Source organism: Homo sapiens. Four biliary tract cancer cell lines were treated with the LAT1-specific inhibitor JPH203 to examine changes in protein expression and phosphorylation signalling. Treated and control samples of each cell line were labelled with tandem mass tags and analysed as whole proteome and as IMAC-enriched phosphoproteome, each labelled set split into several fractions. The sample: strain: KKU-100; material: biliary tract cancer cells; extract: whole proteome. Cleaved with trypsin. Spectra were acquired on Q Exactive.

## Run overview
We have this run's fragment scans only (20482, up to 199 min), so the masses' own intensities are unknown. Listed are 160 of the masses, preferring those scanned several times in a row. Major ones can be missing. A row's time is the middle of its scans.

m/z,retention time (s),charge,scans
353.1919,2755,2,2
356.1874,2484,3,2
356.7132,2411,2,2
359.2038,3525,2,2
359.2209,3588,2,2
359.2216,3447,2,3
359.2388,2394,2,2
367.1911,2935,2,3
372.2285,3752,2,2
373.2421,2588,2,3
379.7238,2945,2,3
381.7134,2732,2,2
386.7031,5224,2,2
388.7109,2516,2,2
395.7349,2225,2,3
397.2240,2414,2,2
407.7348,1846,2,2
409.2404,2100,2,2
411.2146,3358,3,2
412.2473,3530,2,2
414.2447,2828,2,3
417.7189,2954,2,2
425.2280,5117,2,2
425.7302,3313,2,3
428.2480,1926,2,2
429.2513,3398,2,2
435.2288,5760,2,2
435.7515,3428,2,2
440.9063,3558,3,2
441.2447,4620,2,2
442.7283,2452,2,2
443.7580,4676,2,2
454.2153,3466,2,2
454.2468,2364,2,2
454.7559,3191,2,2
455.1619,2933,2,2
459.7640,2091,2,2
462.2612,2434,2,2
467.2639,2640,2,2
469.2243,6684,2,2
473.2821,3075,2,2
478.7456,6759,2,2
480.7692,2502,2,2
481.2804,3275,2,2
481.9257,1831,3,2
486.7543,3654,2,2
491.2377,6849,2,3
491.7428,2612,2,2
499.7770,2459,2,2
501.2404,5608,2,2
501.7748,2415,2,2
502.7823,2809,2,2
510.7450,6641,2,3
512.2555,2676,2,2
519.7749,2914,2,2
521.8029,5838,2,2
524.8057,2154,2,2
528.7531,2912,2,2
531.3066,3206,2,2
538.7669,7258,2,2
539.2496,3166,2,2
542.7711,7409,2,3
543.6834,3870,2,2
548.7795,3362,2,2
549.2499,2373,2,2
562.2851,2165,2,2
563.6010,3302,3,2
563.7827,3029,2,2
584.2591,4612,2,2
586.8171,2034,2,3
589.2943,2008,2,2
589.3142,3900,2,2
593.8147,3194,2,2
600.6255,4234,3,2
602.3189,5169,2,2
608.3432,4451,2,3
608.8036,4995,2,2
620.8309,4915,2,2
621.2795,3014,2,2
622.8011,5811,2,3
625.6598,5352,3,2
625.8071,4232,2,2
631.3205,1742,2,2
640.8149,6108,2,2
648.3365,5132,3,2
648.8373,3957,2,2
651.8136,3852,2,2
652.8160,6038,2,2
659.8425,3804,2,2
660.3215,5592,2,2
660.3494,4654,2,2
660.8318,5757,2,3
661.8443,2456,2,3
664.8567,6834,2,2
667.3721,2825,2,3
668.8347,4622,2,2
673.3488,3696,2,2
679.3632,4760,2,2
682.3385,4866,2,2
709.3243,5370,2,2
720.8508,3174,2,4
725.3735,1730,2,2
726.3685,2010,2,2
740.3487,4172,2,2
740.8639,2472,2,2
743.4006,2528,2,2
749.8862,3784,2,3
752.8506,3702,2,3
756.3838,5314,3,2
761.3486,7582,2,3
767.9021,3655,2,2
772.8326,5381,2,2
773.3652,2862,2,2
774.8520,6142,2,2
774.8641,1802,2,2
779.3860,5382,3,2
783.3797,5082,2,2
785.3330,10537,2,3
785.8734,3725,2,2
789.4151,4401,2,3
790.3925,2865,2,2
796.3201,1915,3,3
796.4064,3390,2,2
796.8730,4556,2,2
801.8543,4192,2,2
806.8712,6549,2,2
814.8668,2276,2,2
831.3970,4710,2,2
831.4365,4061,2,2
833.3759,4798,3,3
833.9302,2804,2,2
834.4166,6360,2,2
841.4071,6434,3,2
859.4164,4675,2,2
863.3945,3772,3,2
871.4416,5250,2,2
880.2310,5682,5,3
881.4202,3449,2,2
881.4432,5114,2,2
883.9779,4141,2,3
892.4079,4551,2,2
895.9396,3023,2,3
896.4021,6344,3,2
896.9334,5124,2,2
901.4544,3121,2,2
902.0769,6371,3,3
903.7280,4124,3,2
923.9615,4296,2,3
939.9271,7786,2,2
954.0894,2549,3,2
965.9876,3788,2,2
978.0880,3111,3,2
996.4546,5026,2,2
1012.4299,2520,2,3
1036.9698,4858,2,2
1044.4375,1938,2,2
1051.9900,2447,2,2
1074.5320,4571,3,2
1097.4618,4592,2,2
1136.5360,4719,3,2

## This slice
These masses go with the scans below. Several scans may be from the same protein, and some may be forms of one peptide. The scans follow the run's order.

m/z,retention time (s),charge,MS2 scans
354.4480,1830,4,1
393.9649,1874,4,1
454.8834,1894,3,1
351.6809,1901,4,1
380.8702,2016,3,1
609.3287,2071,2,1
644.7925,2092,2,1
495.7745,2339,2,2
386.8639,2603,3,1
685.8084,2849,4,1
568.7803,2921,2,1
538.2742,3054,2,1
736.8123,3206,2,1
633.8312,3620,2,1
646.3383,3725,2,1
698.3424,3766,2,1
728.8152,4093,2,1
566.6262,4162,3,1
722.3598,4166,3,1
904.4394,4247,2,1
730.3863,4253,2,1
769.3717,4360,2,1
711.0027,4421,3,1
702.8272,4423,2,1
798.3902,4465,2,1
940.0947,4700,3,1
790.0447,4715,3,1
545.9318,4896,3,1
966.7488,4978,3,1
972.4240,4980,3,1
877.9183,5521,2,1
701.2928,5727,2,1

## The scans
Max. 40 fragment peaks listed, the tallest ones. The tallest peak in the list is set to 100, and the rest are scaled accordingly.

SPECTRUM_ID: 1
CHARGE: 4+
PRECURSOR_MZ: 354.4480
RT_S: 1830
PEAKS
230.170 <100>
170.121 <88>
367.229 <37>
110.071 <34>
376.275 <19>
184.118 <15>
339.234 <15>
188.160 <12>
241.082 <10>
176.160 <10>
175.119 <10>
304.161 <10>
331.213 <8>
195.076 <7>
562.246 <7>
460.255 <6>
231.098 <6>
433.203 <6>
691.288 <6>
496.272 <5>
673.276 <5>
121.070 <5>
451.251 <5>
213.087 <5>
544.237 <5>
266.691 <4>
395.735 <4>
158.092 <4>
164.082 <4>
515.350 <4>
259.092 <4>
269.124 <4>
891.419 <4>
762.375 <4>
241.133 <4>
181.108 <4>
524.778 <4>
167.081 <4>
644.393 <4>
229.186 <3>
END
Top hit: [TMT6plex]-HEEEERK[TMT6plex] (0.99)
Annotated peaks: 230.170 is whole tag; 367.229 is b1; 110.071 is immonium H; 376.275 is y1; 184.118 is b1^2; 339.234 is a1; 331.213 is y3^2; 460.255 is y5^2; 496.272 is b2; 451.251 is y5-H2O^2; 544.237 is internal EEER; 266.691 is y2^2; 395.735 is y4^2; 515.350 is y2-NH3; 524.778 is y6^2; 644.393 is y3-NH3

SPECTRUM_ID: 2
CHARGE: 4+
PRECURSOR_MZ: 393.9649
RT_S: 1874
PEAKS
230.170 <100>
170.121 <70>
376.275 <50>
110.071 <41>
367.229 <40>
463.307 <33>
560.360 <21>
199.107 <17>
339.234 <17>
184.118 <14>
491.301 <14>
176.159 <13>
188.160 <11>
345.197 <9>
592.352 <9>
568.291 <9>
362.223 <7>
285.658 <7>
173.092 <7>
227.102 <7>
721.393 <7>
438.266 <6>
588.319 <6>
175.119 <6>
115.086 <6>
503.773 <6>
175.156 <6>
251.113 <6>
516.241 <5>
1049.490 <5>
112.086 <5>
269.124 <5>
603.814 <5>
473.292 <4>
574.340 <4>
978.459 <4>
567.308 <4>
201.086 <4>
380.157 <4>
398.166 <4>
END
Top hit: [TMT6plex]-HAEEREESK[TMT6plex] (0.99)
Annotated peaks: 230.170 is whole tag; 376.275 is y1; 110.071 is immonium H; 367.229 is b1; 463.307 is y2; 339.234 is a1; 184.118 is b1^2; 592.352 is y3; 568.291 is y7^2; 173.092 is internal AE-CO; 721.393 is y4; 438.266 is b2; 503.773 is y6^2; 112.086 is immonium R-NH3; 603.814 is y8^2; 574.340 is y3-H2O; 567.308 is b3; 201.086 is internal AE

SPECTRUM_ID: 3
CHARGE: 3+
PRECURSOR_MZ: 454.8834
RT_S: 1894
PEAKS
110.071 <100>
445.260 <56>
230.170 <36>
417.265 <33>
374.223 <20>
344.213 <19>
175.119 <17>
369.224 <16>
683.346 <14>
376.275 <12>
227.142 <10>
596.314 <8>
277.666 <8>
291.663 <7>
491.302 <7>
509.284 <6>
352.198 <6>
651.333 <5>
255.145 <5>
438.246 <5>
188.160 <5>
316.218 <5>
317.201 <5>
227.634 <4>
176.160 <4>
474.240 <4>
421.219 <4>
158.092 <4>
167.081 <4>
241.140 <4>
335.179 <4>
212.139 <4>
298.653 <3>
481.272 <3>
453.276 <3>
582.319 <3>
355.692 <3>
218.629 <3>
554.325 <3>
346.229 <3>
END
Top hit: [TMT6plex]-SGAHSSAS[Phospho]PPR (0.90); alternatively [TMT6plex]-SGAHSS[Phospho]ASPPR (0.05)
Positional isomers that this scan does not fully resolve.
Annotated peaks (first sequence): 110.071 is immonium H; 445.260 is b3; 230.170 is whole tag; 417.265 is a3; 374.223 is b2; 175.119 is y1; 369.224 is y3; 683.346 is y7-H3PO4; 596.314 is y6-H3PO4; 291.663 is b4^2; 509.284 is y5-H3PO4; 352.198 is y3-NH3; 255.145 is y2-NH3; 438.246 is y4-H3PO4; 317.201 is b1; 158.092 is y1-NH3; 335.179 is b5^2; 582.319 is b4; 554.325 is a4; 346.229 is a2

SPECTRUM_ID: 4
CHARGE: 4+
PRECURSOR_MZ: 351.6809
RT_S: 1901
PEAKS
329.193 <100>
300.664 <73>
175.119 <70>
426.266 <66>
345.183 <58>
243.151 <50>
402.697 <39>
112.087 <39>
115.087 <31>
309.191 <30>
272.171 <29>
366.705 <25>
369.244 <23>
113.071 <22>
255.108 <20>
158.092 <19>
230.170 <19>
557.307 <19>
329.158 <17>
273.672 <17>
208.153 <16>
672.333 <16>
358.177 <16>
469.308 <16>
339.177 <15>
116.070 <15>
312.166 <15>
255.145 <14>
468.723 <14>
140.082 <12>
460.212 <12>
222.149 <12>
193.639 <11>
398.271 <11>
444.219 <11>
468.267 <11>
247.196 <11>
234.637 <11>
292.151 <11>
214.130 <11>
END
Top hit: [TMT6plex]-RGMDDDRGPR (0.99)
Annotated peaks: 329.193 is y3; 300.664 is y5^2; 175.119 is y1; 426.266 is b2-NH3; 345.183 is b4^2; 243.151 is y4^2; 402.697 is b5^2; 112.087 is immonium R-NH3; 272.171 is y2; 158.092 is y1-NH3; 230.170 is whole tag; 557.307 is b3-NH3; 329.158 is internal DRG; 672.333 is b4-NH3; 358.177 is y6^2; 312.166 is y3-NH3; 255.145 is y2-NH3; 460.212 is b6^2; 222.149 is b2^2; 193.639 is b1^2; 468.267 is y4-NH3; 234.637 is y4-NH3^2; 292.151 is y5-NH3^2; 214.130 is internal RG

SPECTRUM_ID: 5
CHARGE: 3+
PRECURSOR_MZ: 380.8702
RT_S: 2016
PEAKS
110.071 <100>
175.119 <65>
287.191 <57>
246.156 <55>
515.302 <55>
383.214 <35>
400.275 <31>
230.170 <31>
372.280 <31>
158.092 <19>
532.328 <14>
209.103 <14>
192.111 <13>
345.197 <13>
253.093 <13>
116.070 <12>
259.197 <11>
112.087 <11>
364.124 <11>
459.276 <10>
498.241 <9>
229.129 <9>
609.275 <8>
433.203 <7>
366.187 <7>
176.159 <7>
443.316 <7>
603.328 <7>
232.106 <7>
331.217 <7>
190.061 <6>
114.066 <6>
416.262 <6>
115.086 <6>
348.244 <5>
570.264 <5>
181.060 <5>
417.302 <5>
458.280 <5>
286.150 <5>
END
Top hit: [TMT6plex]-GLDQDHAR (0.99)
Annotated peaks: 110.071 is immonium H; 175.119 is y1; 287.191 is b1; 246.156 is y2; 515.302 is b3; 383.214 is y3; 400.275 is b2; 230.170 is whole tag; 372.280 is a2; 158.092 is y1-NH3; 209.103 is internal HA; 192.111 is y3^2; 253.093 is internal DH; 259.197 is a1; 112.087 is immonium R-NH3; 498.241 is y4; 229.129 is y2-NH3; 609.275 is y5-NH3; 366.187 is y3-NH3

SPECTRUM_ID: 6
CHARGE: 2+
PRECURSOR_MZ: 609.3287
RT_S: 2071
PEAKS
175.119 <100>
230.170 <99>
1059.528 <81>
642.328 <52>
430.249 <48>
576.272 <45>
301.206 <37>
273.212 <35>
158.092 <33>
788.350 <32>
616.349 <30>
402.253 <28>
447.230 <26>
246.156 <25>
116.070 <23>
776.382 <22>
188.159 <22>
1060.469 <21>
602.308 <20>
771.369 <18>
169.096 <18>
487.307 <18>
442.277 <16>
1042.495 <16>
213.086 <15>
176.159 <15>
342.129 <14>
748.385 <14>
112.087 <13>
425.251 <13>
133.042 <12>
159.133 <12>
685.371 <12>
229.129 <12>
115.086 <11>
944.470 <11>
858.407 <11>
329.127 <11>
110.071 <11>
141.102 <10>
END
Top hit: K[TMT6plex]EEC[Carbamidomethyl]PAVR (0.70); alternatively [TMT6plex]-KEEC[Carbamidomethyl]PAVR (0.10); alternatively something unlisted (0.20)
Positional isomers that this scan does not fully resolve.
Annotated peaks (first sequence): 175.119 is y1; 230.170 is whole tag; 158.092 is y1-NH3; 616.349 is b3; 776.382 is b4; 602.308 is y5; 487.307 is b2; 442.277 is y4; 748.385 is a4; 112.087 is immonium R-NH3; 425.251 is y4-NH3; 133.042 is immonium C(cam); 944.470 is b6; 329.127 is internal C[Carbamidomethyl]PA

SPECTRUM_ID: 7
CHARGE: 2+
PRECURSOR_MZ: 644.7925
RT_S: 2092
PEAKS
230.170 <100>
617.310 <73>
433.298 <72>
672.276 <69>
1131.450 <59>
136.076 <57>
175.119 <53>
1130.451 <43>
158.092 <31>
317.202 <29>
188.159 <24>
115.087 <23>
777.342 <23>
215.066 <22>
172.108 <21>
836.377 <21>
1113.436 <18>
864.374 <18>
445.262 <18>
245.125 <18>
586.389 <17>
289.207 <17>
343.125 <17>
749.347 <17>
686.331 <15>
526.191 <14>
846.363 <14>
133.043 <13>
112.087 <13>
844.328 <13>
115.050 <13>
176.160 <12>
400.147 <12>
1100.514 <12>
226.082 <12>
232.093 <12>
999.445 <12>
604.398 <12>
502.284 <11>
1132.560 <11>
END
Top hit: [TMT6plex]-SQGDC[Carbamidomethyl]SYSR (0.99)
Annotated peaks: 230.170 is whole tag; 617.310 is b4; 672.276 is y5; 136.076 is immonium Y; 175.119 is y1; 158.092 is y1-NH3; 317.202 is b1; 777.342 is b5; 836.377 is a6; 864.374 is b6; 445.262 is b2; 245.125 is y2-NH3; 289.207 is a1; 749.347 is a5; 846.363 is b6-H2O; 133.043 is immonium C(cam); 112.087 is immonium R-NH3; 844.328 is y7; 502.284 is b3

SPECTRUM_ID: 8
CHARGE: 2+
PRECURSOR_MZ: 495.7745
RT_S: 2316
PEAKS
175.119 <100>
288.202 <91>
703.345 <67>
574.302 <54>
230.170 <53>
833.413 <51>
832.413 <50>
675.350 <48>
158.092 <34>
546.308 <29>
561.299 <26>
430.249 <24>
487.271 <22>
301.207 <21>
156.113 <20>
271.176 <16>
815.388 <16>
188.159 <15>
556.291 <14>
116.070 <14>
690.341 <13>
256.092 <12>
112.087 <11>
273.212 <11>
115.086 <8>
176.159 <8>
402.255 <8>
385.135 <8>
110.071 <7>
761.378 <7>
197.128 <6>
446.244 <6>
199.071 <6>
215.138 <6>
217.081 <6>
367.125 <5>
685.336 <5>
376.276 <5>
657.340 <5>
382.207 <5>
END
Top hit: [TMT6plex]-AEGSEIR (0.99)
Annotated peaks: 175.119 is y1; 288.202 is y2; 703.345 is b5; 574.302 is b4; 230.170 is whole tag; 675.350 is a5; 158.092 is y1-NH3; 546.308 is a4; 561.299 is y5; 430.249 is b2; 487.271 is b3; 301.207 is b1; 271.176 is y2-NH3; 556.291 is b4-H2O; 690.341 is y6; 112.087 is immonium R-NH3; 273.212 is a1; 402.255 is a2; 199.071 is internal SE-H2O; 217.081 is internal SE; 685.336 is b5-H2O

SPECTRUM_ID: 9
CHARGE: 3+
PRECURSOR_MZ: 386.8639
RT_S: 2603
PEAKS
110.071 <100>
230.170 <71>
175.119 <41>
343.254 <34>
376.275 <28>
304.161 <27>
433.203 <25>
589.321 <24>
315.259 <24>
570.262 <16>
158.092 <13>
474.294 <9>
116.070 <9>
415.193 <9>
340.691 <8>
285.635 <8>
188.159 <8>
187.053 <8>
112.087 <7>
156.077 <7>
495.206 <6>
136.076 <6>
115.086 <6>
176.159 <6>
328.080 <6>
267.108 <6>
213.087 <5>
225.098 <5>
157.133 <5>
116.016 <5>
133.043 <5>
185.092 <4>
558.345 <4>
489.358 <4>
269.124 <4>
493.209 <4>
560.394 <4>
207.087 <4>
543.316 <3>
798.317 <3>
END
Top hit: [TMT6plex]-IMN[Deamidated]HEER (0.99)
Annotated peaks: 110.071 is immonium H; 230.170 is whole tag; 175.119 is y1; 343.254 is b1; 304.161 is y2; 433.203 is y3; 589.321 is b3; 315.259 is a1; 570.262 is y4; 158.092 is y1-NH3; 474.294 is b2; 415.193 is y3-H2O; 285.635 is y4^2; 112.087 is immonium R-NH3; 267.108 is internal HE; 798.317 is y6-H2O

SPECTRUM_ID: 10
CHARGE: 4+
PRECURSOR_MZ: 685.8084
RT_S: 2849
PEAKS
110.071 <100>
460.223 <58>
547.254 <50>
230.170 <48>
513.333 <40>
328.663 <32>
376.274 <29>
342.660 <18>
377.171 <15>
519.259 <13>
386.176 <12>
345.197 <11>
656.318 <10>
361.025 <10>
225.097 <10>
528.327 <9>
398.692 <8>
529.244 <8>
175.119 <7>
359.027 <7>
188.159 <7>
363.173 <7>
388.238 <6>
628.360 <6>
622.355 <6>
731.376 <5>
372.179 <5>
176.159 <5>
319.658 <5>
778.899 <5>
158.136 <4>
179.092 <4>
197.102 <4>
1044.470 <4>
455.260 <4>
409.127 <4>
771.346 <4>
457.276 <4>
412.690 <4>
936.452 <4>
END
Top hit: [TMT6plex]-DDSHSAEDS[Phospho]EDEK[TMT6plex]EDHK[TMT6plex] (0.95)
Annotated peaks: 110.071 is immonium H; 460.223 is b2; 547.254 is b3; 230.170 is whole tag; 513.333 is y2; 376.274 is y1; 342.660 is b4^2; 377.171 is b5-H2O^2; 519.259 is a3; 386.176 is b5^2; 345.197 is b1; 225.097 is internal SH; 529.244 is b3-H2O; 628.360 is y3; 622.355 is y6^2; 731.376 is internal EDEK[TMT6plex]; 778.899 is y9-H3PO4^2; 197.102 is internal SH-CO; 771.346 is b5; 412.690 is b6-H2O^2; 936.452 is y12-H3PO4^2

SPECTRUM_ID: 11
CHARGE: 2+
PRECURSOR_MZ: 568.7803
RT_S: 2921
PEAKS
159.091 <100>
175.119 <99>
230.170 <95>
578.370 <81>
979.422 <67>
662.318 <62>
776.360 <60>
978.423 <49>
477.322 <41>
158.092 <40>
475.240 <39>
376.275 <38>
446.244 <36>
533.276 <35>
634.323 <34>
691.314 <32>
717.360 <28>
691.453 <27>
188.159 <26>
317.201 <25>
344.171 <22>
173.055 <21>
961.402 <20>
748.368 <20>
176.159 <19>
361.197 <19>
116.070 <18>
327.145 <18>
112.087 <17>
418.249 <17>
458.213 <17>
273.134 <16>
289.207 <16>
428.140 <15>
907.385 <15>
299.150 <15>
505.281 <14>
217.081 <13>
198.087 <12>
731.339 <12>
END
Top hit: [TMT6plex]-SESENWR (0.99)
Annotated peaks: 159.091 is immonium W; 175.119 is y1; 230.170 is whole tag; 662.318 is b4; 776.360 is b5; 158.092 is y1-NH3; 475.240 is y3; 446.244 is b2; 533.276 is b3; 634.323 is a4; 691.314 is y5; 317.201 is b1; 344.171 is y2-NH3; 748.368 is a5; 361.197 is y2; 112.087 is immonium R-NH3; 418.249 is a2; 458.213 is y3-NH3; 289.207 is a1; 505.281 is a3; 217.081 is internal ES

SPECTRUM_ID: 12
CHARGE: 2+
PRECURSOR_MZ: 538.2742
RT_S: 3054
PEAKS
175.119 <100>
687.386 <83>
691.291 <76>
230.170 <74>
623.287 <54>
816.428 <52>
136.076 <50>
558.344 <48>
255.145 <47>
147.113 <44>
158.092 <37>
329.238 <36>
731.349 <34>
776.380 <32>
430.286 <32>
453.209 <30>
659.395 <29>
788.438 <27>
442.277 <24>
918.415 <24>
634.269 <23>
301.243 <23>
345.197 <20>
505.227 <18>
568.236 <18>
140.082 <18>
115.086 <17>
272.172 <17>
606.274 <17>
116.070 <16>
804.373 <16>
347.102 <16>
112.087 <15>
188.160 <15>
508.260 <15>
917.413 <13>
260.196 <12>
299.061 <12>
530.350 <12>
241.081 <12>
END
Top hit: [TMT6plex]-DC[Carbamidomethyl]EGLPR (0.99)
Annotated peaks: 175.119 is y1; 691.291 is b4; 230.170 is whole tag; 255.145 is y2-NH3; 158.092 is y1-NH3; 731.349 is y6; 776.380 is a5; 442.277 is y4; 634.269 is b3; 345.197 is b1; 505.227 is b2; 272.172 is y2; 606.274 is a3; 804.373 is b5; 347.102 is internal C[Carbamidomethyl]EG; 112.087 is immonium R-NH3

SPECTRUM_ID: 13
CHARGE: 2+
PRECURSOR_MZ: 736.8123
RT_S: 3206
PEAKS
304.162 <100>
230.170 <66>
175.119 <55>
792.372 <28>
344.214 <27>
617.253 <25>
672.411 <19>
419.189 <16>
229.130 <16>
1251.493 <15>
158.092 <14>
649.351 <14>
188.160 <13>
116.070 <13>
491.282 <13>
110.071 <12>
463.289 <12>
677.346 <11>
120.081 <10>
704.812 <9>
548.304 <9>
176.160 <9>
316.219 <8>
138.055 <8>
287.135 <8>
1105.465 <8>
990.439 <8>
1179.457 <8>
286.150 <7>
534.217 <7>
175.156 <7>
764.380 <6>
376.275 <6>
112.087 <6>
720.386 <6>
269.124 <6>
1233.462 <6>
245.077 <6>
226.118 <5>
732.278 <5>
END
Top hit: [TMT6plex]-NFGEDM[Oxidation]DDER (0.99)
Annotated peaks: 304.162 is y2; 230.170 is whole tag; 175.119 is y1; 792.372 is b5; 344.214 is b1; 617.253 is y5-CH4SO; 419.189 is y3; 158.092 is y1-NH3; 649.351 is a4; 491.282 is b2; 463.289 is a2; 677.346 is b4; 120.081 is immonium F; 704.812 is parent-CH4SO^2; 548.304 is b3; 316.219 is a1; 287.135 is y2-NH3; 1105.465 is b8-CH4SO; 990.439 is b7-CH4SO; 286.150 is y2-H2O; 534.217 is y4; 764.380 is a5; 112.087 is immonium R-NH3; 245.077 is internal ED; 732.278 is y6-CH4SO

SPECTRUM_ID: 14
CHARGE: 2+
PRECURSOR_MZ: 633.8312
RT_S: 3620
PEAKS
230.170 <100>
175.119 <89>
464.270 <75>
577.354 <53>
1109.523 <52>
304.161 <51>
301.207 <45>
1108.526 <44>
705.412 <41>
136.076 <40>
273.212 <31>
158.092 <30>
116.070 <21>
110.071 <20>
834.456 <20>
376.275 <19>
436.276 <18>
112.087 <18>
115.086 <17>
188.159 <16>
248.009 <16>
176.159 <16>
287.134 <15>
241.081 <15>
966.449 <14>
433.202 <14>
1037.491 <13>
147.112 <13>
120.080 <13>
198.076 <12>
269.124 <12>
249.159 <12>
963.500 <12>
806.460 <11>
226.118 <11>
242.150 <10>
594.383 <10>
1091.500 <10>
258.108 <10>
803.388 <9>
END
Top hit: [TMT6plex]-AYLQEEER (0.99)
Annotated peaks: 230.170 is whole tag; 175.119 is y1; 464.270 is b2; 577.354 is b3; 304.161 is y2; 301.207 is b1; 705.412 is b4; 136.076 is immonium Y; 273.212 is a1; 158.092 is y1-NH3; 834.456 is b5; 436.276 is a2; 112.087 is immonium R-NH3; 287.134 is y2-NH3; 966.449 is y7; 433.202 is y3; 963.500 is b6; 806.460 is a5; 242.150 is internal LQ; 258.108 is internal QE; 803.388 is y6

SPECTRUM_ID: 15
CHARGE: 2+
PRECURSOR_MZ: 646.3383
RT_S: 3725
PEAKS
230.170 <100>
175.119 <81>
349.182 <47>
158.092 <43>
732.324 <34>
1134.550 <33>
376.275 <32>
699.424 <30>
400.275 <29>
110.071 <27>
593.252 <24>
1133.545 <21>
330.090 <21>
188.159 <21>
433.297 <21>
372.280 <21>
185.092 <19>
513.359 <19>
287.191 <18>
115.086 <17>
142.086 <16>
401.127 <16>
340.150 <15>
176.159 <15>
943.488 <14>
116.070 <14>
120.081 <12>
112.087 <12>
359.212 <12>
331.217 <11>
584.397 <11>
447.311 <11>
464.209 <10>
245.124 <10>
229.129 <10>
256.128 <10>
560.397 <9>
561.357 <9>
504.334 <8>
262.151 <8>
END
Top hit: [TMT6plex]-GILADEDSSR (0.99)
Annotated peaks: 230.170 is whole tag; 175.119 is y1; 349.182 is y3; 158.092 is y1-NH3; 699.424 is b5; 400.275 is b2; 593.252 is y5; 372.280 is a2; 513.359 is b3; 287.191 is b1; 943.488 is b7; 112.087 is immonium R-NH3; 584.397 is b4; 464.209 is y4; 245.124 is y2-NH3; 262.151 is y2

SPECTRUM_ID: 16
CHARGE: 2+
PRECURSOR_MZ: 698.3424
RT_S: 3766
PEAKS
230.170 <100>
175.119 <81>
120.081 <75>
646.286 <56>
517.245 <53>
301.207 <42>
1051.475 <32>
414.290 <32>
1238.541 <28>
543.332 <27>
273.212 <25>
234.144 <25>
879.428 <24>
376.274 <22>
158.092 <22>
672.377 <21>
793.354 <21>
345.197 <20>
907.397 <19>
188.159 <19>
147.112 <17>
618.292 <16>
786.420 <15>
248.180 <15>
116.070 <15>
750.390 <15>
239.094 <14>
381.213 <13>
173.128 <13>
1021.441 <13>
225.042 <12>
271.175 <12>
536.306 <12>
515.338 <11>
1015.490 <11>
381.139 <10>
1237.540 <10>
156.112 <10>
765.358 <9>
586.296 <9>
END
Top hit: [TMT6plex]-DGDEFNNSIR (0.99)
Annotated peaks: 230.170 is whole tag; 175.119 is y1; 120.081 is immonium F; 646.286 is b4; 517.245 is b3; 1051.475 is y9; 879.428 is y7; 158.092 is y1-NH3; 793.354 is b5; 345.197 is b1; 907.397 is b6; 618.292 is a4; 750.390 is y6; 1021.441 is b7; 271.175 is y2-NH3; 765.358 is a5; 586.296 is y5-NH3

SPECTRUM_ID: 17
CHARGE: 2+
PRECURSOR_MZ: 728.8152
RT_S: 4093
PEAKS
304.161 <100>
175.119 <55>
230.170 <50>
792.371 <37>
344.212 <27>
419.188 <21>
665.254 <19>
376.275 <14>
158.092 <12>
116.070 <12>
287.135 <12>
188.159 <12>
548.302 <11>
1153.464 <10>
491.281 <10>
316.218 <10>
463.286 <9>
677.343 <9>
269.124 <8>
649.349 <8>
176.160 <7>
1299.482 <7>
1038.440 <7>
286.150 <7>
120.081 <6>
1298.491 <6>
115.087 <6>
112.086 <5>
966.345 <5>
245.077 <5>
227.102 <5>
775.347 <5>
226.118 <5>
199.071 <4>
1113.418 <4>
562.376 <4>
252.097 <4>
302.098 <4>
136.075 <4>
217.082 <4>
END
Compared with scan 13, this peptide measures about 15.99 Da lighter. The peaks in common include scan 13's b1, b2, b3, b4, b5, y1, y2 and y3.
Top hit: [TMT6plex]-NFGEDMDDER (0.99)
Annotated peaks: 304.161 is y2; 175.119 is y1; 230.170 is whole tag; 792.371 is b5; 344.212 is b1; 419.188 is y3; 665.254 is y5; 158.092 is y1-NH3; 287.135 is y2-NH3; 548.302 is b3; 1153.464 is b8; 491.281 is b2; 316.218 is a1; 463.286 is a2; 677.343 is b4; 649.349 is a4; 1038.440 is b7; 286.150 is y2-H2O; 120.081 is immonium F; 112.086 is immonium R-NH3; 966.345 is y8; 245.077 is internal ED; 775.347 is b5-NH3; 1113.418 is y9; 302.098 is internal GED; 217.082 is internal ED-CO

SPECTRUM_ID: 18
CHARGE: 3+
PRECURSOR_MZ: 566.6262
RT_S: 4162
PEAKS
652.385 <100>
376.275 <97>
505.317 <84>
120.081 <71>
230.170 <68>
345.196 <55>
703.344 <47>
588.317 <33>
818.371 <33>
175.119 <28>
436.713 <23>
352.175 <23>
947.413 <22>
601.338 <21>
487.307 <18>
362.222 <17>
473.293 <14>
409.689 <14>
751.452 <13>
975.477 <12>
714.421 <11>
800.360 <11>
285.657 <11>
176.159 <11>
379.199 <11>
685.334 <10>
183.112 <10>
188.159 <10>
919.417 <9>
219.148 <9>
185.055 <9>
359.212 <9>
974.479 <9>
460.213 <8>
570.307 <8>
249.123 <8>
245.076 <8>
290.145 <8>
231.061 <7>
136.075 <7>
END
Top hit: DK[TMT6plex]DDDEVFEK[TMT6plex] (0.99)
Annotated peaks: 652.385 is y3; 376.275 is y1; 505.317 is y2; 120.081 is immonium F; 230.170 is whole tag; 703.344 is b4; 588.317 is b3; 818.371 is b5; 352.175 is b4^2; 947.413 is b6; 487.307 is y2-H2O; 473.293 is b2; 409.689 is b5^2; 751.452 is y4; 800.360 is b5-H2O; 285.657 is b3-H2O^2; 685.334 is b4-H2O; 919.417 is a6; 570.307 is b3-H2O; 245.076 is internal DE; 231.061 is internal DD

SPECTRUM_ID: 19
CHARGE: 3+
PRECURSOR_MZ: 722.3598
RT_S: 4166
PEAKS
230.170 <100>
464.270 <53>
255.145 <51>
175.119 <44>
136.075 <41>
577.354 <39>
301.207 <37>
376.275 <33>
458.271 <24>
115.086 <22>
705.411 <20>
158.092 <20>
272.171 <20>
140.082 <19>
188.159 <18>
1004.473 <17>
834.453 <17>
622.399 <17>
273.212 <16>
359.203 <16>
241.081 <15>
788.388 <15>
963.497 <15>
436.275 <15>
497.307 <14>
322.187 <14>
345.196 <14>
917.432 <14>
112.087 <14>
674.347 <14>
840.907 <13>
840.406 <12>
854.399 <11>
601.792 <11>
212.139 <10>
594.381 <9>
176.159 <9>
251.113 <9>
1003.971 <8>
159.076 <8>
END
Against scan 14, this peptide measures about 898.41 Da heavier. The peaks in common include that scan's b1, b2, b3, b4, b5, b6 and y1.
Top hit: [TMT6plex]-AYLQEEERENSEVSPR (0.99)
Annotated peaks: 230.170 is whole tag; 464.270 is b2; 255.145 is y2-NH3; 175.119 is y1; 136.075 is immonium Y; 577.354 is b3; 301.207 is b1; 458.271 is y4; 705.411 is b4; 158.092 is y1-NH3; 272.171 is y2; 834.453 is b5; 273.212 is a1; 359.203 is y3; 788.388 is y7; 963.497 is b6; 436.275 is a2; 917.432 is y8; 112.087 is immonium R-NH3; 674.347 is y6; 854.399 is b12^2; 601.792 is y10^2

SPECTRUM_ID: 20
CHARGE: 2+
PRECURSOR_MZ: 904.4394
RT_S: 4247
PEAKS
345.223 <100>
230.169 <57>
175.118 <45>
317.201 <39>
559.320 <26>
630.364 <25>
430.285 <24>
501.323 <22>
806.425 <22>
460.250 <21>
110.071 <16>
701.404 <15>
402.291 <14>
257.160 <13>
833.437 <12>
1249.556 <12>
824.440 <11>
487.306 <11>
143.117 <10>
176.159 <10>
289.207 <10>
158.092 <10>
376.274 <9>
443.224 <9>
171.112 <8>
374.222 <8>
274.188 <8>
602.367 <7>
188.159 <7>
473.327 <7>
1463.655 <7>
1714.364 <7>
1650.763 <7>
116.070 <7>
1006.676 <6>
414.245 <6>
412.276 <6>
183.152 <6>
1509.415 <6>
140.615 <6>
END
Top hit: [TMT6plex]-SLAEAC[Carbamidomethyl]SEGDVN[Deamidated]AVR (0.99)
Annotated peaks: 345.223 is y3; 230.169 is whole tag; 175.118 is y1; 317.201 is b1; 559.320 is y5; 630.364 is b4; 430.285 is b2; 501.323 is b3; 460.250 is y4; 701.404 is b5; 402.291 is a2; 257.160 is y2-NH3; 1249.556 is b10; 143.117 is internal AV-CO; 289.207 is a1; 158.092 is y1-NH3; 443.224 is y4-NH3; 171.112 is internal AV; 274.188 is y2; 602.367 is a4; 473.327 is a3; 1463.655 is b12; 412.276 is b2-H2O

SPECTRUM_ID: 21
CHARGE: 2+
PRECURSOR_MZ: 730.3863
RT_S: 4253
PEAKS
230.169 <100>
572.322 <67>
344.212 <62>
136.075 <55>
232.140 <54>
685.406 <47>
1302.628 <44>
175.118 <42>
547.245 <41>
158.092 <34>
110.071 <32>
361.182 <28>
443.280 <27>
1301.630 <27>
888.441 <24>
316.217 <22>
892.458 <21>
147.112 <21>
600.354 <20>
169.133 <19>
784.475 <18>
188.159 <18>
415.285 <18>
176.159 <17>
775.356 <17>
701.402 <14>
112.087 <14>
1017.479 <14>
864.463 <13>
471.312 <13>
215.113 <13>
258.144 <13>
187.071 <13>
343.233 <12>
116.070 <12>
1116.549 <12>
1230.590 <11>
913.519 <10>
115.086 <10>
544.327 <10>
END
Top hit: [TMT6plex]-NVELVEGEEGR (0.99)
Annotated peaks: 230.169 is whole tag; 572.322 is b3; 344.212 is b1; 232.140 is y2; 685.406 is b4; 175.118 is y1; 547.245 is y5; 158.092 is y1-NH3; 361.182 is y3; 443.280 is b2; 888.441 is y8; 316.217 is a1; 784.475 is b5; 415.285 is a2; 775.356 is y7; 112.087 is immonium R-NH3; 1017.479 is y9; 215.113 is y2-NH3; 187.071 is internal EG; 1116.549 is y10; 913.519 is b6; 544.327 is a3

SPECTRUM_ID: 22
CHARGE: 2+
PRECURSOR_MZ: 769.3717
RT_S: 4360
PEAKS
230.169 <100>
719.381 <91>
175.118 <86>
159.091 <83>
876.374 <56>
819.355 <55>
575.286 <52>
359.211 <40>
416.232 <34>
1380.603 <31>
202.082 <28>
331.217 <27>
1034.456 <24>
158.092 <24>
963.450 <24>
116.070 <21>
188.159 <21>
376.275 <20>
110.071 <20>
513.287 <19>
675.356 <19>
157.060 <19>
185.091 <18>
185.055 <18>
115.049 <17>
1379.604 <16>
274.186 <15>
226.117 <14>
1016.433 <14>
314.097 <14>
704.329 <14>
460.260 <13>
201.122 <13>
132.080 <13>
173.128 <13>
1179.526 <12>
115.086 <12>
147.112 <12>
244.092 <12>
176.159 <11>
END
Top hit: [TMT6plex]-ETDEDGWTTVR (0.99)
Annotated peaks: 230.169 is whole tag; 719.381 is y6; 175.118 is y1; 159.091 is immonium W; 876.374 is b6; 819.355 is b5; 575.286 is b3; 359.211 is b1; 331.217 is a1; 158.092 is y1-NH3; 963.450 is y8; 274.186 is y2; 704.329 is b4; 460.260 is b2; 201.122 is internal TV; 173.128 is internal TV-CO; 1179.526 is y10

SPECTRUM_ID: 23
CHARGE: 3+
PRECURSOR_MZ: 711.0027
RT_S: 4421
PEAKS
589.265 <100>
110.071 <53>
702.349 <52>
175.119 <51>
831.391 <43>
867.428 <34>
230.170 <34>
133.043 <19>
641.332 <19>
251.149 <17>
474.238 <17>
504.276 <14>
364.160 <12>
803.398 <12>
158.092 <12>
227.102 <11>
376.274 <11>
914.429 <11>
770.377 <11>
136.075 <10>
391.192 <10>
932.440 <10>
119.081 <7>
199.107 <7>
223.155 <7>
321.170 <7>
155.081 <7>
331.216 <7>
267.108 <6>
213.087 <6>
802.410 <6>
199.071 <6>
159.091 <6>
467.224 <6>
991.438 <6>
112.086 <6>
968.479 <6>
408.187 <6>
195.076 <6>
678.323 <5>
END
Top hit: [TMT6plex]-EDDLETC[Carbamidomethyl]ATPEHLTDR (0.90)
Annotated peaks: 589.265 is b3; 110.071 is immonium H; 702.349 is b4; 175.119 is y1; 831.391 is b5; 867.428 is y7; 230.170 is whole tag; 133.043 is immonium C(cam); 641.332 is y5; 251.149 is internal HL; 474.238 is b2; 504.276 is y4; 364.160 is internal PEH; 803.398 is a5; 158.092 is y1-NH3; 227.102 is internal PE; 914.429 is b6-H2O; 770.377 is y6; 391.192 is y3; 932.440 is b6; 199.107 is internal TP; 223.155 is internal HL-CO; 321.170 is y5^2; 331.216 is a1; 267.108 is internal EH; 467.224 is internal HLTD; 112.086 is immonium R-NH3; 968.479 is y8

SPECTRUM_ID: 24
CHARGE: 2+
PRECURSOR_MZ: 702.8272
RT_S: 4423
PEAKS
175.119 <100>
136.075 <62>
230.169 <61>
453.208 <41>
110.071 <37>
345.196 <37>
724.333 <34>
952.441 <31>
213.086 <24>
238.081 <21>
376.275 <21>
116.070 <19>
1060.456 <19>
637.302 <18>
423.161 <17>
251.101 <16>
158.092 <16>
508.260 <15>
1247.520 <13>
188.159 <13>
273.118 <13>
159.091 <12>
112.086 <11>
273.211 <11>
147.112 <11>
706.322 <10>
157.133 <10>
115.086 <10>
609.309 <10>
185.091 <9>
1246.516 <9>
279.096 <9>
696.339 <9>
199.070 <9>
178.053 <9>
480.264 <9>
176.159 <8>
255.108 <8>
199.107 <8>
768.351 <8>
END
Top hit: [TMT6plex]-DYESLDYDR (0.99)
Annotated peaks: 175.119 is y1; 136.075 is immonium Y; 230.169 is whole tag; 453.208 is y3; 345.196 is b1; 724.333 is b4; 952.441 is b6; 1060.456 is y8; 637.302 is b3; 251.101 is internal DY-CO; 158.092 is y1-NH3; 508.260 is b2; 273.118 is y2-NH3; 112.086 is immonium R-NH3; 706.322 is b4-H2O; 609.309 is a3; 279.096 is internal DY; 696.339 is a4; 480.264 is a2; 768.351 is y6

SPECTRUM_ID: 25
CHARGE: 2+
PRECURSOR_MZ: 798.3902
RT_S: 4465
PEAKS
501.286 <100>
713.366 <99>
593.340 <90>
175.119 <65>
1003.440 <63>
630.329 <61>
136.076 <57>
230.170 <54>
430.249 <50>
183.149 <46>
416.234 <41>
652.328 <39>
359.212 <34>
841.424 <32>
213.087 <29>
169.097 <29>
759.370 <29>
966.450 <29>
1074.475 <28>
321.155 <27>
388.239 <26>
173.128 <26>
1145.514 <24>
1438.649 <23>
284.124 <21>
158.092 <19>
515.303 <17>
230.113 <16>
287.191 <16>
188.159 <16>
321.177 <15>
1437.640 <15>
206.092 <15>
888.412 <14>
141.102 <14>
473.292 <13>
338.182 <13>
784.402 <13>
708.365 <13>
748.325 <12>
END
Top hit: [TMT6plex]-GEVDEEDAALYR (0.99)
Annotated peaks: 593.340 is y5; 175.119 is y1; 1003.440 is b7; 630.329 is b4; 136.076 is immonium Y; 230.170 is whole tag; 416.234 is b2; 759.370 is b5; 966.450 is y8; 1074.475 is b8; 321.155 is y2-NH3; 388.239 is a2; 1145.514 is b9; 158.092 is y1-NH3; 515.303 is b3; 287.191 is b1; 888.412 is b6; 338.182 is y2; 708.365 is y6

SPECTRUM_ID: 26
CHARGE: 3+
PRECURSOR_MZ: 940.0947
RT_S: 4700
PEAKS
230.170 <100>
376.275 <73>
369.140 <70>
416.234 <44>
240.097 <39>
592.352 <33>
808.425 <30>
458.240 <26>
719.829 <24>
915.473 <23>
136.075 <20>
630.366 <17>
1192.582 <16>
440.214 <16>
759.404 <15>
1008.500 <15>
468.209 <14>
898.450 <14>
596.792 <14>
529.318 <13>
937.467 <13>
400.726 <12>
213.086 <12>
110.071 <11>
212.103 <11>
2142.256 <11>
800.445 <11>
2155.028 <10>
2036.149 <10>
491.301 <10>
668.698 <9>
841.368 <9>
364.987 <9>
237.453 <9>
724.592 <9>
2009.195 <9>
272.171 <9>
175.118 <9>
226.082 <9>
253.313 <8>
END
Top hit: [TMT6plex]-LRGEDDYNMDENEAESETDK[TMT6plex] (0.99)
Annotated peaks: 230.170 is whole tag; 376.275 is y1; 592.352 is y3; 808.425 is y5; 458.240 is b6^2; 719.829 is b10^2; 915.473 is b6; 136.075 is immonium Y; 1192.582 is b8; 1008.500 is y7; 898.450 is b6-NH3; 596.792 is b8^2; 937.467 is y6; 400.726 is b5^2; 800.445 is b5; 491.301 is y2; 841.368 is b12^2

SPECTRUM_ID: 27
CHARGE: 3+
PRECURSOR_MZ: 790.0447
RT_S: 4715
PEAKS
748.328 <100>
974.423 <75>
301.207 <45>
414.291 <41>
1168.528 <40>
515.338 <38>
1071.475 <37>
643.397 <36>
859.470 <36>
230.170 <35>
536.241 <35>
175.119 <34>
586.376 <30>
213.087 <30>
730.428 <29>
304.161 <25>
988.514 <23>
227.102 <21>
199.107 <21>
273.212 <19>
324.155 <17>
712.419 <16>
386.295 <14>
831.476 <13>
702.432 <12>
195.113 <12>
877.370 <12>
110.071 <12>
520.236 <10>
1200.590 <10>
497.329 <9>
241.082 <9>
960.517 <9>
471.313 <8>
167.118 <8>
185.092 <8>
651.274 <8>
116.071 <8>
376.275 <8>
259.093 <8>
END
Top hit: [TMT6plex]-AITAGSEEPDPPPEPMSEER (0.99)
Annotated peaks: 748.328 is y6; 974.423 is y8; 301.207 is b1; 414.291 is b2; 1168.528 is y10; 515.338 is b3; 1071.475 is y9; 643.397 is b5; 859.470 is b7; 230.170 is whole tag; 536.241 is y9^2; 175.119 is y1; 586.376 is b4; 213.087 is internal PD; 730.428 is b6; 304.161 is y2; 988.514 is b8; 227.102 is internal EP; 199.107 is internal EP-CO; 273.212 is a1; 324.155 is internal PPE; 712.419 is b6-H2O; 386.295 is a2; 831.476 is a7; 702.432 is a6; 195.113 is internal PP; 877.370 is y7; 520.236 is y4; 1200.590 is b10; 497.329 is b3-H2O; 241.082 is internal EE-H2O; 960.517 is a8; 167.118 is internal PP-CO; 185.092 is internal PD-CO; 651.274 is y5; 259.093 is internal EE

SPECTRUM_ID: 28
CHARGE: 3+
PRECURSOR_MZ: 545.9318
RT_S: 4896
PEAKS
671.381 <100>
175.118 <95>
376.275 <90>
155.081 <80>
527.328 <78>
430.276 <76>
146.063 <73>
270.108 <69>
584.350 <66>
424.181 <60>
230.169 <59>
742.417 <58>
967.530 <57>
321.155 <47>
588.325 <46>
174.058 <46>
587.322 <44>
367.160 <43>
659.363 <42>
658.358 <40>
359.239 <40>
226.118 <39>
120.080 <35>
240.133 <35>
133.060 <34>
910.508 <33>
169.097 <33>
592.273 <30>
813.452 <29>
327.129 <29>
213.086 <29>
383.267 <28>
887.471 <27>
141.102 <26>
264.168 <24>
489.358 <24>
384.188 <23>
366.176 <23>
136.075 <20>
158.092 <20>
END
Top hit: [Acetyl]-MEPGPDGPAASGPAAIR (0.99)
Annotated peaks: 671.381 is y7; 175.118 is y1; 155.081 is internal PG; 527.328 is y5; 430.276 is y4; 146.063 is a1; 270.108 is internal GPD; 584.350 is y6; 424.181 is internal PGPDG; 742.417 is y8; 967.530 is y11; 174.058 is b1; 367.160 is internal PGPD; 359.239 is y3; 226.118 is internal GPA; 240.133 is internal PAA; 910.508 is y10; 169.097 is internal PA; 813.452 is y9; 327.129 is internal GPDG; 213.086 is internal PD; 141.102 is internal PA-CO; 264.168 is y5^2; 384.188 is internal PAASG; 158.092 is y1-NH3

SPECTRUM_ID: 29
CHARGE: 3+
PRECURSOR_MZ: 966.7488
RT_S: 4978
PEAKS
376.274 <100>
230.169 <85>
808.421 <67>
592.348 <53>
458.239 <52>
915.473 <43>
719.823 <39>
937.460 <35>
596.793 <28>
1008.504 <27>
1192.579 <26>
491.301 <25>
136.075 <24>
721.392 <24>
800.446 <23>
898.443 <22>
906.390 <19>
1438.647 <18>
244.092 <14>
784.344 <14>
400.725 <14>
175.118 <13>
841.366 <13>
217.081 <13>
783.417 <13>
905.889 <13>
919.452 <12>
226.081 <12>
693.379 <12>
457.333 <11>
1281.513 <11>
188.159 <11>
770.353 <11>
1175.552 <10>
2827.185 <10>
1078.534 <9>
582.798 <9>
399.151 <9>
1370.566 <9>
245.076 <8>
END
Relative to scan 26, this peptide measures about 79.96 Da heavier. Shared peaks include scan 26's b6^2, b8, b8^2, b10^2, b12^2, y1, y2 and y3.
Top hit: [TMT6plex]-LRGEDDYNMDENEAES[Phospho]ETDK[TMT6plex] (0.99)
Annotated peaks: 376.274 is y1; 230.169 is whole tag; 592.348 is y3; 458.239 is b6^2; 915.473 is b6; 719.823 is b10^2; 596.793 is b8^2; 1192.579 is b8; 491.301 is y2; 136.075 is immonium Y; 721.392 is y4; 800.446 is b5; 898.443 is b6-NH3; 906.390 is b13^2 isotope; 1438.647 is b10; 244.092 is internal EN; 784.344 is b11^2; 400.725 is b5^2; 841.366 is b12^2; 217.081 is internal TD; 783.417 is b5-NH3; 905.889 is b13^2; 919.452 is y6-H3PO4; 226.081 is internal EN-H2O; 1175.552 is b8-NH3; 1078.534 is b7; 245.076 is internal ED

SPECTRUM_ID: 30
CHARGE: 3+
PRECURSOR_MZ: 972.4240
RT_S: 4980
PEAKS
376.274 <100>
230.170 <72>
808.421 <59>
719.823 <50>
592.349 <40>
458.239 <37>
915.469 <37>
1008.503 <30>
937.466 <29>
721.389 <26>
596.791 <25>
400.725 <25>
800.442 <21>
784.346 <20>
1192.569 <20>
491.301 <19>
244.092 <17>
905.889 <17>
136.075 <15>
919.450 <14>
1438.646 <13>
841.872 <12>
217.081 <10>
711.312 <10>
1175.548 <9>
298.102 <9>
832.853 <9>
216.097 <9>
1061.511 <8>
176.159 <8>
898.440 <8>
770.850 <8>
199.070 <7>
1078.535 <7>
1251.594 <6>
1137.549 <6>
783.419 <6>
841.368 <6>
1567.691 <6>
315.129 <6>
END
Top hit: [TMT6plex]-LRGEDDYNM[Oxidation]DENEAES[Phospho]ETDK[TMT6plex] via the M+1 peak (0.65); alternatively [TMT6plex]-LRGEDDY[Phospho]NM[Oxidation]DENEAESETDK[TMT6plex] via the M+1 peak (0.25)
Positional isomers that this scan does not fully resolve.
Annotated peaks (first sequence): 376.274 is y1; 230.170 is whole tag; 592.349 is y3; 458.239 is b6^2; 915.469 is b6; 721.389 is y4; 596.791 is b8^2; 400.725 is b5^2; 800.442 is b5; 1192.569 is b8; 491.301 is y2; 244.092 is internal EN; 136.075 is immonium Y; 919.450 is y6-H3PO4; 217.081 is internal TD; 1175.548 is b8-NH3; 216.097 is internal EN-CO; 1061.511 is b7-NH3; 898.440 is b6-NH3; 199.070 is internal TD-H2O; 1078.535 is b7; 783.419 is b5-NH3; 315.129 is internal NEA

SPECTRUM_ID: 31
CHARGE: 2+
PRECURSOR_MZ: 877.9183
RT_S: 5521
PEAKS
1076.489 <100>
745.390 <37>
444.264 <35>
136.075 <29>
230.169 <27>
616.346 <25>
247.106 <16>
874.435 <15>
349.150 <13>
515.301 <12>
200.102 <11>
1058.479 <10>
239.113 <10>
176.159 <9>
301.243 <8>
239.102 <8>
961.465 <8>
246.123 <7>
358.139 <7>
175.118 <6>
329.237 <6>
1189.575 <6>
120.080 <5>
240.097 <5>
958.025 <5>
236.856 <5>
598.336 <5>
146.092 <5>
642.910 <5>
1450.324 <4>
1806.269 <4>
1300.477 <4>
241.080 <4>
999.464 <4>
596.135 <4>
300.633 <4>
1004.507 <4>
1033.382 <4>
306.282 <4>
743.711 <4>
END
Top hit: [TMT6plex]-VDATEESDLAQQYG (0.99)
Annotated peaks: 1076.489 is b8; 745.390 is b5; 444.264 is b2; 136.075 is immonium Y; 230.169 is whole tag; 616.346 is b4; 874.435 is b6; 349.150 is y3-H2O; 515.301 is b3; 200.102 is internal AQ; 1058.479 is b8-H2O; 301.243 is a1; 239.102 is y2; 961.465 is b7; 329.237 is b1; 1189.575 is b9; 598.336 is b4-H2O

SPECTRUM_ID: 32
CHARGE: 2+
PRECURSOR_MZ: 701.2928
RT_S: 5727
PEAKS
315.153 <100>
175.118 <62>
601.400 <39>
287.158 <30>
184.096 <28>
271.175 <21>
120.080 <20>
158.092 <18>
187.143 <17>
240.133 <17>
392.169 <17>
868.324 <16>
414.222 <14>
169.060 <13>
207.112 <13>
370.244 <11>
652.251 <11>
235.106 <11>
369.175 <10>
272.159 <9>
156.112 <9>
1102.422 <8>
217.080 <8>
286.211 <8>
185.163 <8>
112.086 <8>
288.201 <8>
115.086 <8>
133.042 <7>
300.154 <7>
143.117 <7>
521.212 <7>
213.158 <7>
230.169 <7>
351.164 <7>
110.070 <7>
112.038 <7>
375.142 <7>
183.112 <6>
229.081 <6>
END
Top hit: [Acetyl]-SGLSFSEMEGC[Carbamidomethyl]R (0.99)
Annotated peaks: 175.118 is y1; 120.080 is immonium F; 158.092 is y1-NH3; 392.169 is y3; 868.324 is y7; 169.060 is b2-H2O; 652.251 is y5; 369.175 is b4-H2O; 272.159 is a3; 1102.422 is y9; 112.086 is immonium R-NH3; 133.042 is immonium C(cam); 300.154 is b3; 521.212 is y4; 375.142 is y3-NH3

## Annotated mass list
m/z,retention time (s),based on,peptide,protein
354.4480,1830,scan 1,[TMT6plex]-HEEEERK[TMT6plex],GIGYF2
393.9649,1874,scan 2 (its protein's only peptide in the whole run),[TMT6plex]-HAEEREESK[TMT6plex],KLC2 (rests on one peptide)
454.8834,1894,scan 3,[TMT6plex]-SGAHSSAS[Phospho]PPR (site uncertain),NELFE
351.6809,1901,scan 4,[TMT6plex]-RGMDDDRGPR,EIF3A
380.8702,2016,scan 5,[TMT6plex]-GLDQDHAR,TJP2
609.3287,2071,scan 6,K[TMT6plex]EEC[Carbamidomethyl]PAVR (uncertain),"P4HB, if the peptide is right"
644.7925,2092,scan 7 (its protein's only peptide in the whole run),[TMT6plex]-SQGDC[Carbamidomethyl]SYSR,DNAJC30 (rests on one peptide)
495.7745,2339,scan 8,[TMT6plex]-AEGSEIR,P4HB
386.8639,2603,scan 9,[TMT6plex]-IMN[Deamidated]HEER,CDC42BPB
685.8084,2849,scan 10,[TMT6plex]-DDSHSAEDS[Phospho]EDEK[TMT6plex]EDHK[TMT6plex],NUCKS1
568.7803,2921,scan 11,[TMT6plex]-SESENWR,GIGYF2
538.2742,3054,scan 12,[TMT6plex]-DC[Carbamidomethyl]EGLPR,XRN2
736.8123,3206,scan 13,[TMT6plex]-NFGEDM[Oxidation]DDER,PABPC1 (or a close relative)
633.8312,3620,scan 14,[TMT6plex]-AYLQEEER,ITPR3
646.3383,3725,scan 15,[TMT6plex]-GILADEDSSR,FASN
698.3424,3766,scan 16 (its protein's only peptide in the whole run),[TMT6plex]-DGDEFNNSIR,DOCK5 (rests on one peptide)
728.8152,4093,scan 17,[TMT6plex]-NFGEDMDDER,PABPC1 (or a close relative)
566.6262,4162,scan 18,DK[TMT6plex]DDDEVFEK[TMT6plex],EIF4G1
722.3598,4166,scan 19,[TMT6plex]-AYLQEEERENSEVSPR,ITPR3
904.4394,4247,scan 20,[TMT6plex]-SLAEAC[Carbamidomethyl]SEGDVN[Deamidated]AVR,ANKRD17
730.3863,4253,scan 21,[TMT6plex]-NVELVEGEEGR,HK2
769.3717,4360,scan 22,[TMT6plex]-ETDEDGWTTVR,EIF3A
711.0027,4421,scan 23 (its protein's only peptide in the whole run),[TMT6plex]-EDDLETC[Carbamidomethyl]ATPEHLTDR,LRFN1 (rests on one peptide)
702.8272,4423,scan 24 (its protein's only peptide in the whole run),[TMT6plex]-DYESLDYDR,CLCN6 (rests on one peptide)
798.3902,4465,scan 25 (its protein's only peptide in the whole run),[TMT6plex]-GEVDEEDAALYR,RIC8A (rests on one peptide)
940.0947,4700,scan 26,[TMT6plex]-LRGEDDYNMDENEAESETDK[TMT6plex],GOLM1
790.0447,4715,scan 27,[TMT6plex]-AITAGSEEPDPPPEPMSEER,HSPBP1
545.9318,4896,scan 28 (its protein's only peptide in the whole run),[Acetyl]-MEPGPDGPAASGPAAIR,SRM (rests on one peptide)
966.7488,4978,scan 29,[TMT6plex]-LRGEDDYNMDENEAES[Phospho]ETDK[TMT6plex],GOLM1
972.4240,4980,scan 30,[TMT6plex]-LRGEDDYNM[Oxidation]DENEAES[Phospho]ETDK[TMT6plex] via the M+1 peak (site uncertain),GOLM1
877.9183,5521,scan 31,[TMT6plex]-VDATEESDLAQQYG,P4HB
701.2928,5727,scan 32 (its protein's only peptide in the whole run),[Acetyl]-SGLSFSEMEGC[Carbamidomethyl]R,C3orf38 (rests on one peptide)

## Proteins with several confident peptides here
- Scans 1 and 11: 2 peptides of GRB10-interacting GYF protein 2 (GIGYF2, Q6Y7W6). These scans cover residues 199-205 and 877-883 of its 1299 residues.
- Scans 4 and 22: 2 peptides of Eukaryotic translation initiation factor 3 subunit A (EIF3A, Q14152). These scans cover residues 960-969 and 1371-1381 of its 1382 residues.
- Scans 8 and 31: 2 peptides of Protein disulfide-isomerase (P4HB, P07237). These scans cover residues 72-78 and 82-95 of its 508 residues. Scan 6 may belong here too.
- Scans 14 and 19: 2 peptides of Inositol 1,4,5-trisphosphate-gated calcium channel ITPR3 (ITPR3, Q14573). These scans cover residues 2032-2047 of its 2671 residues.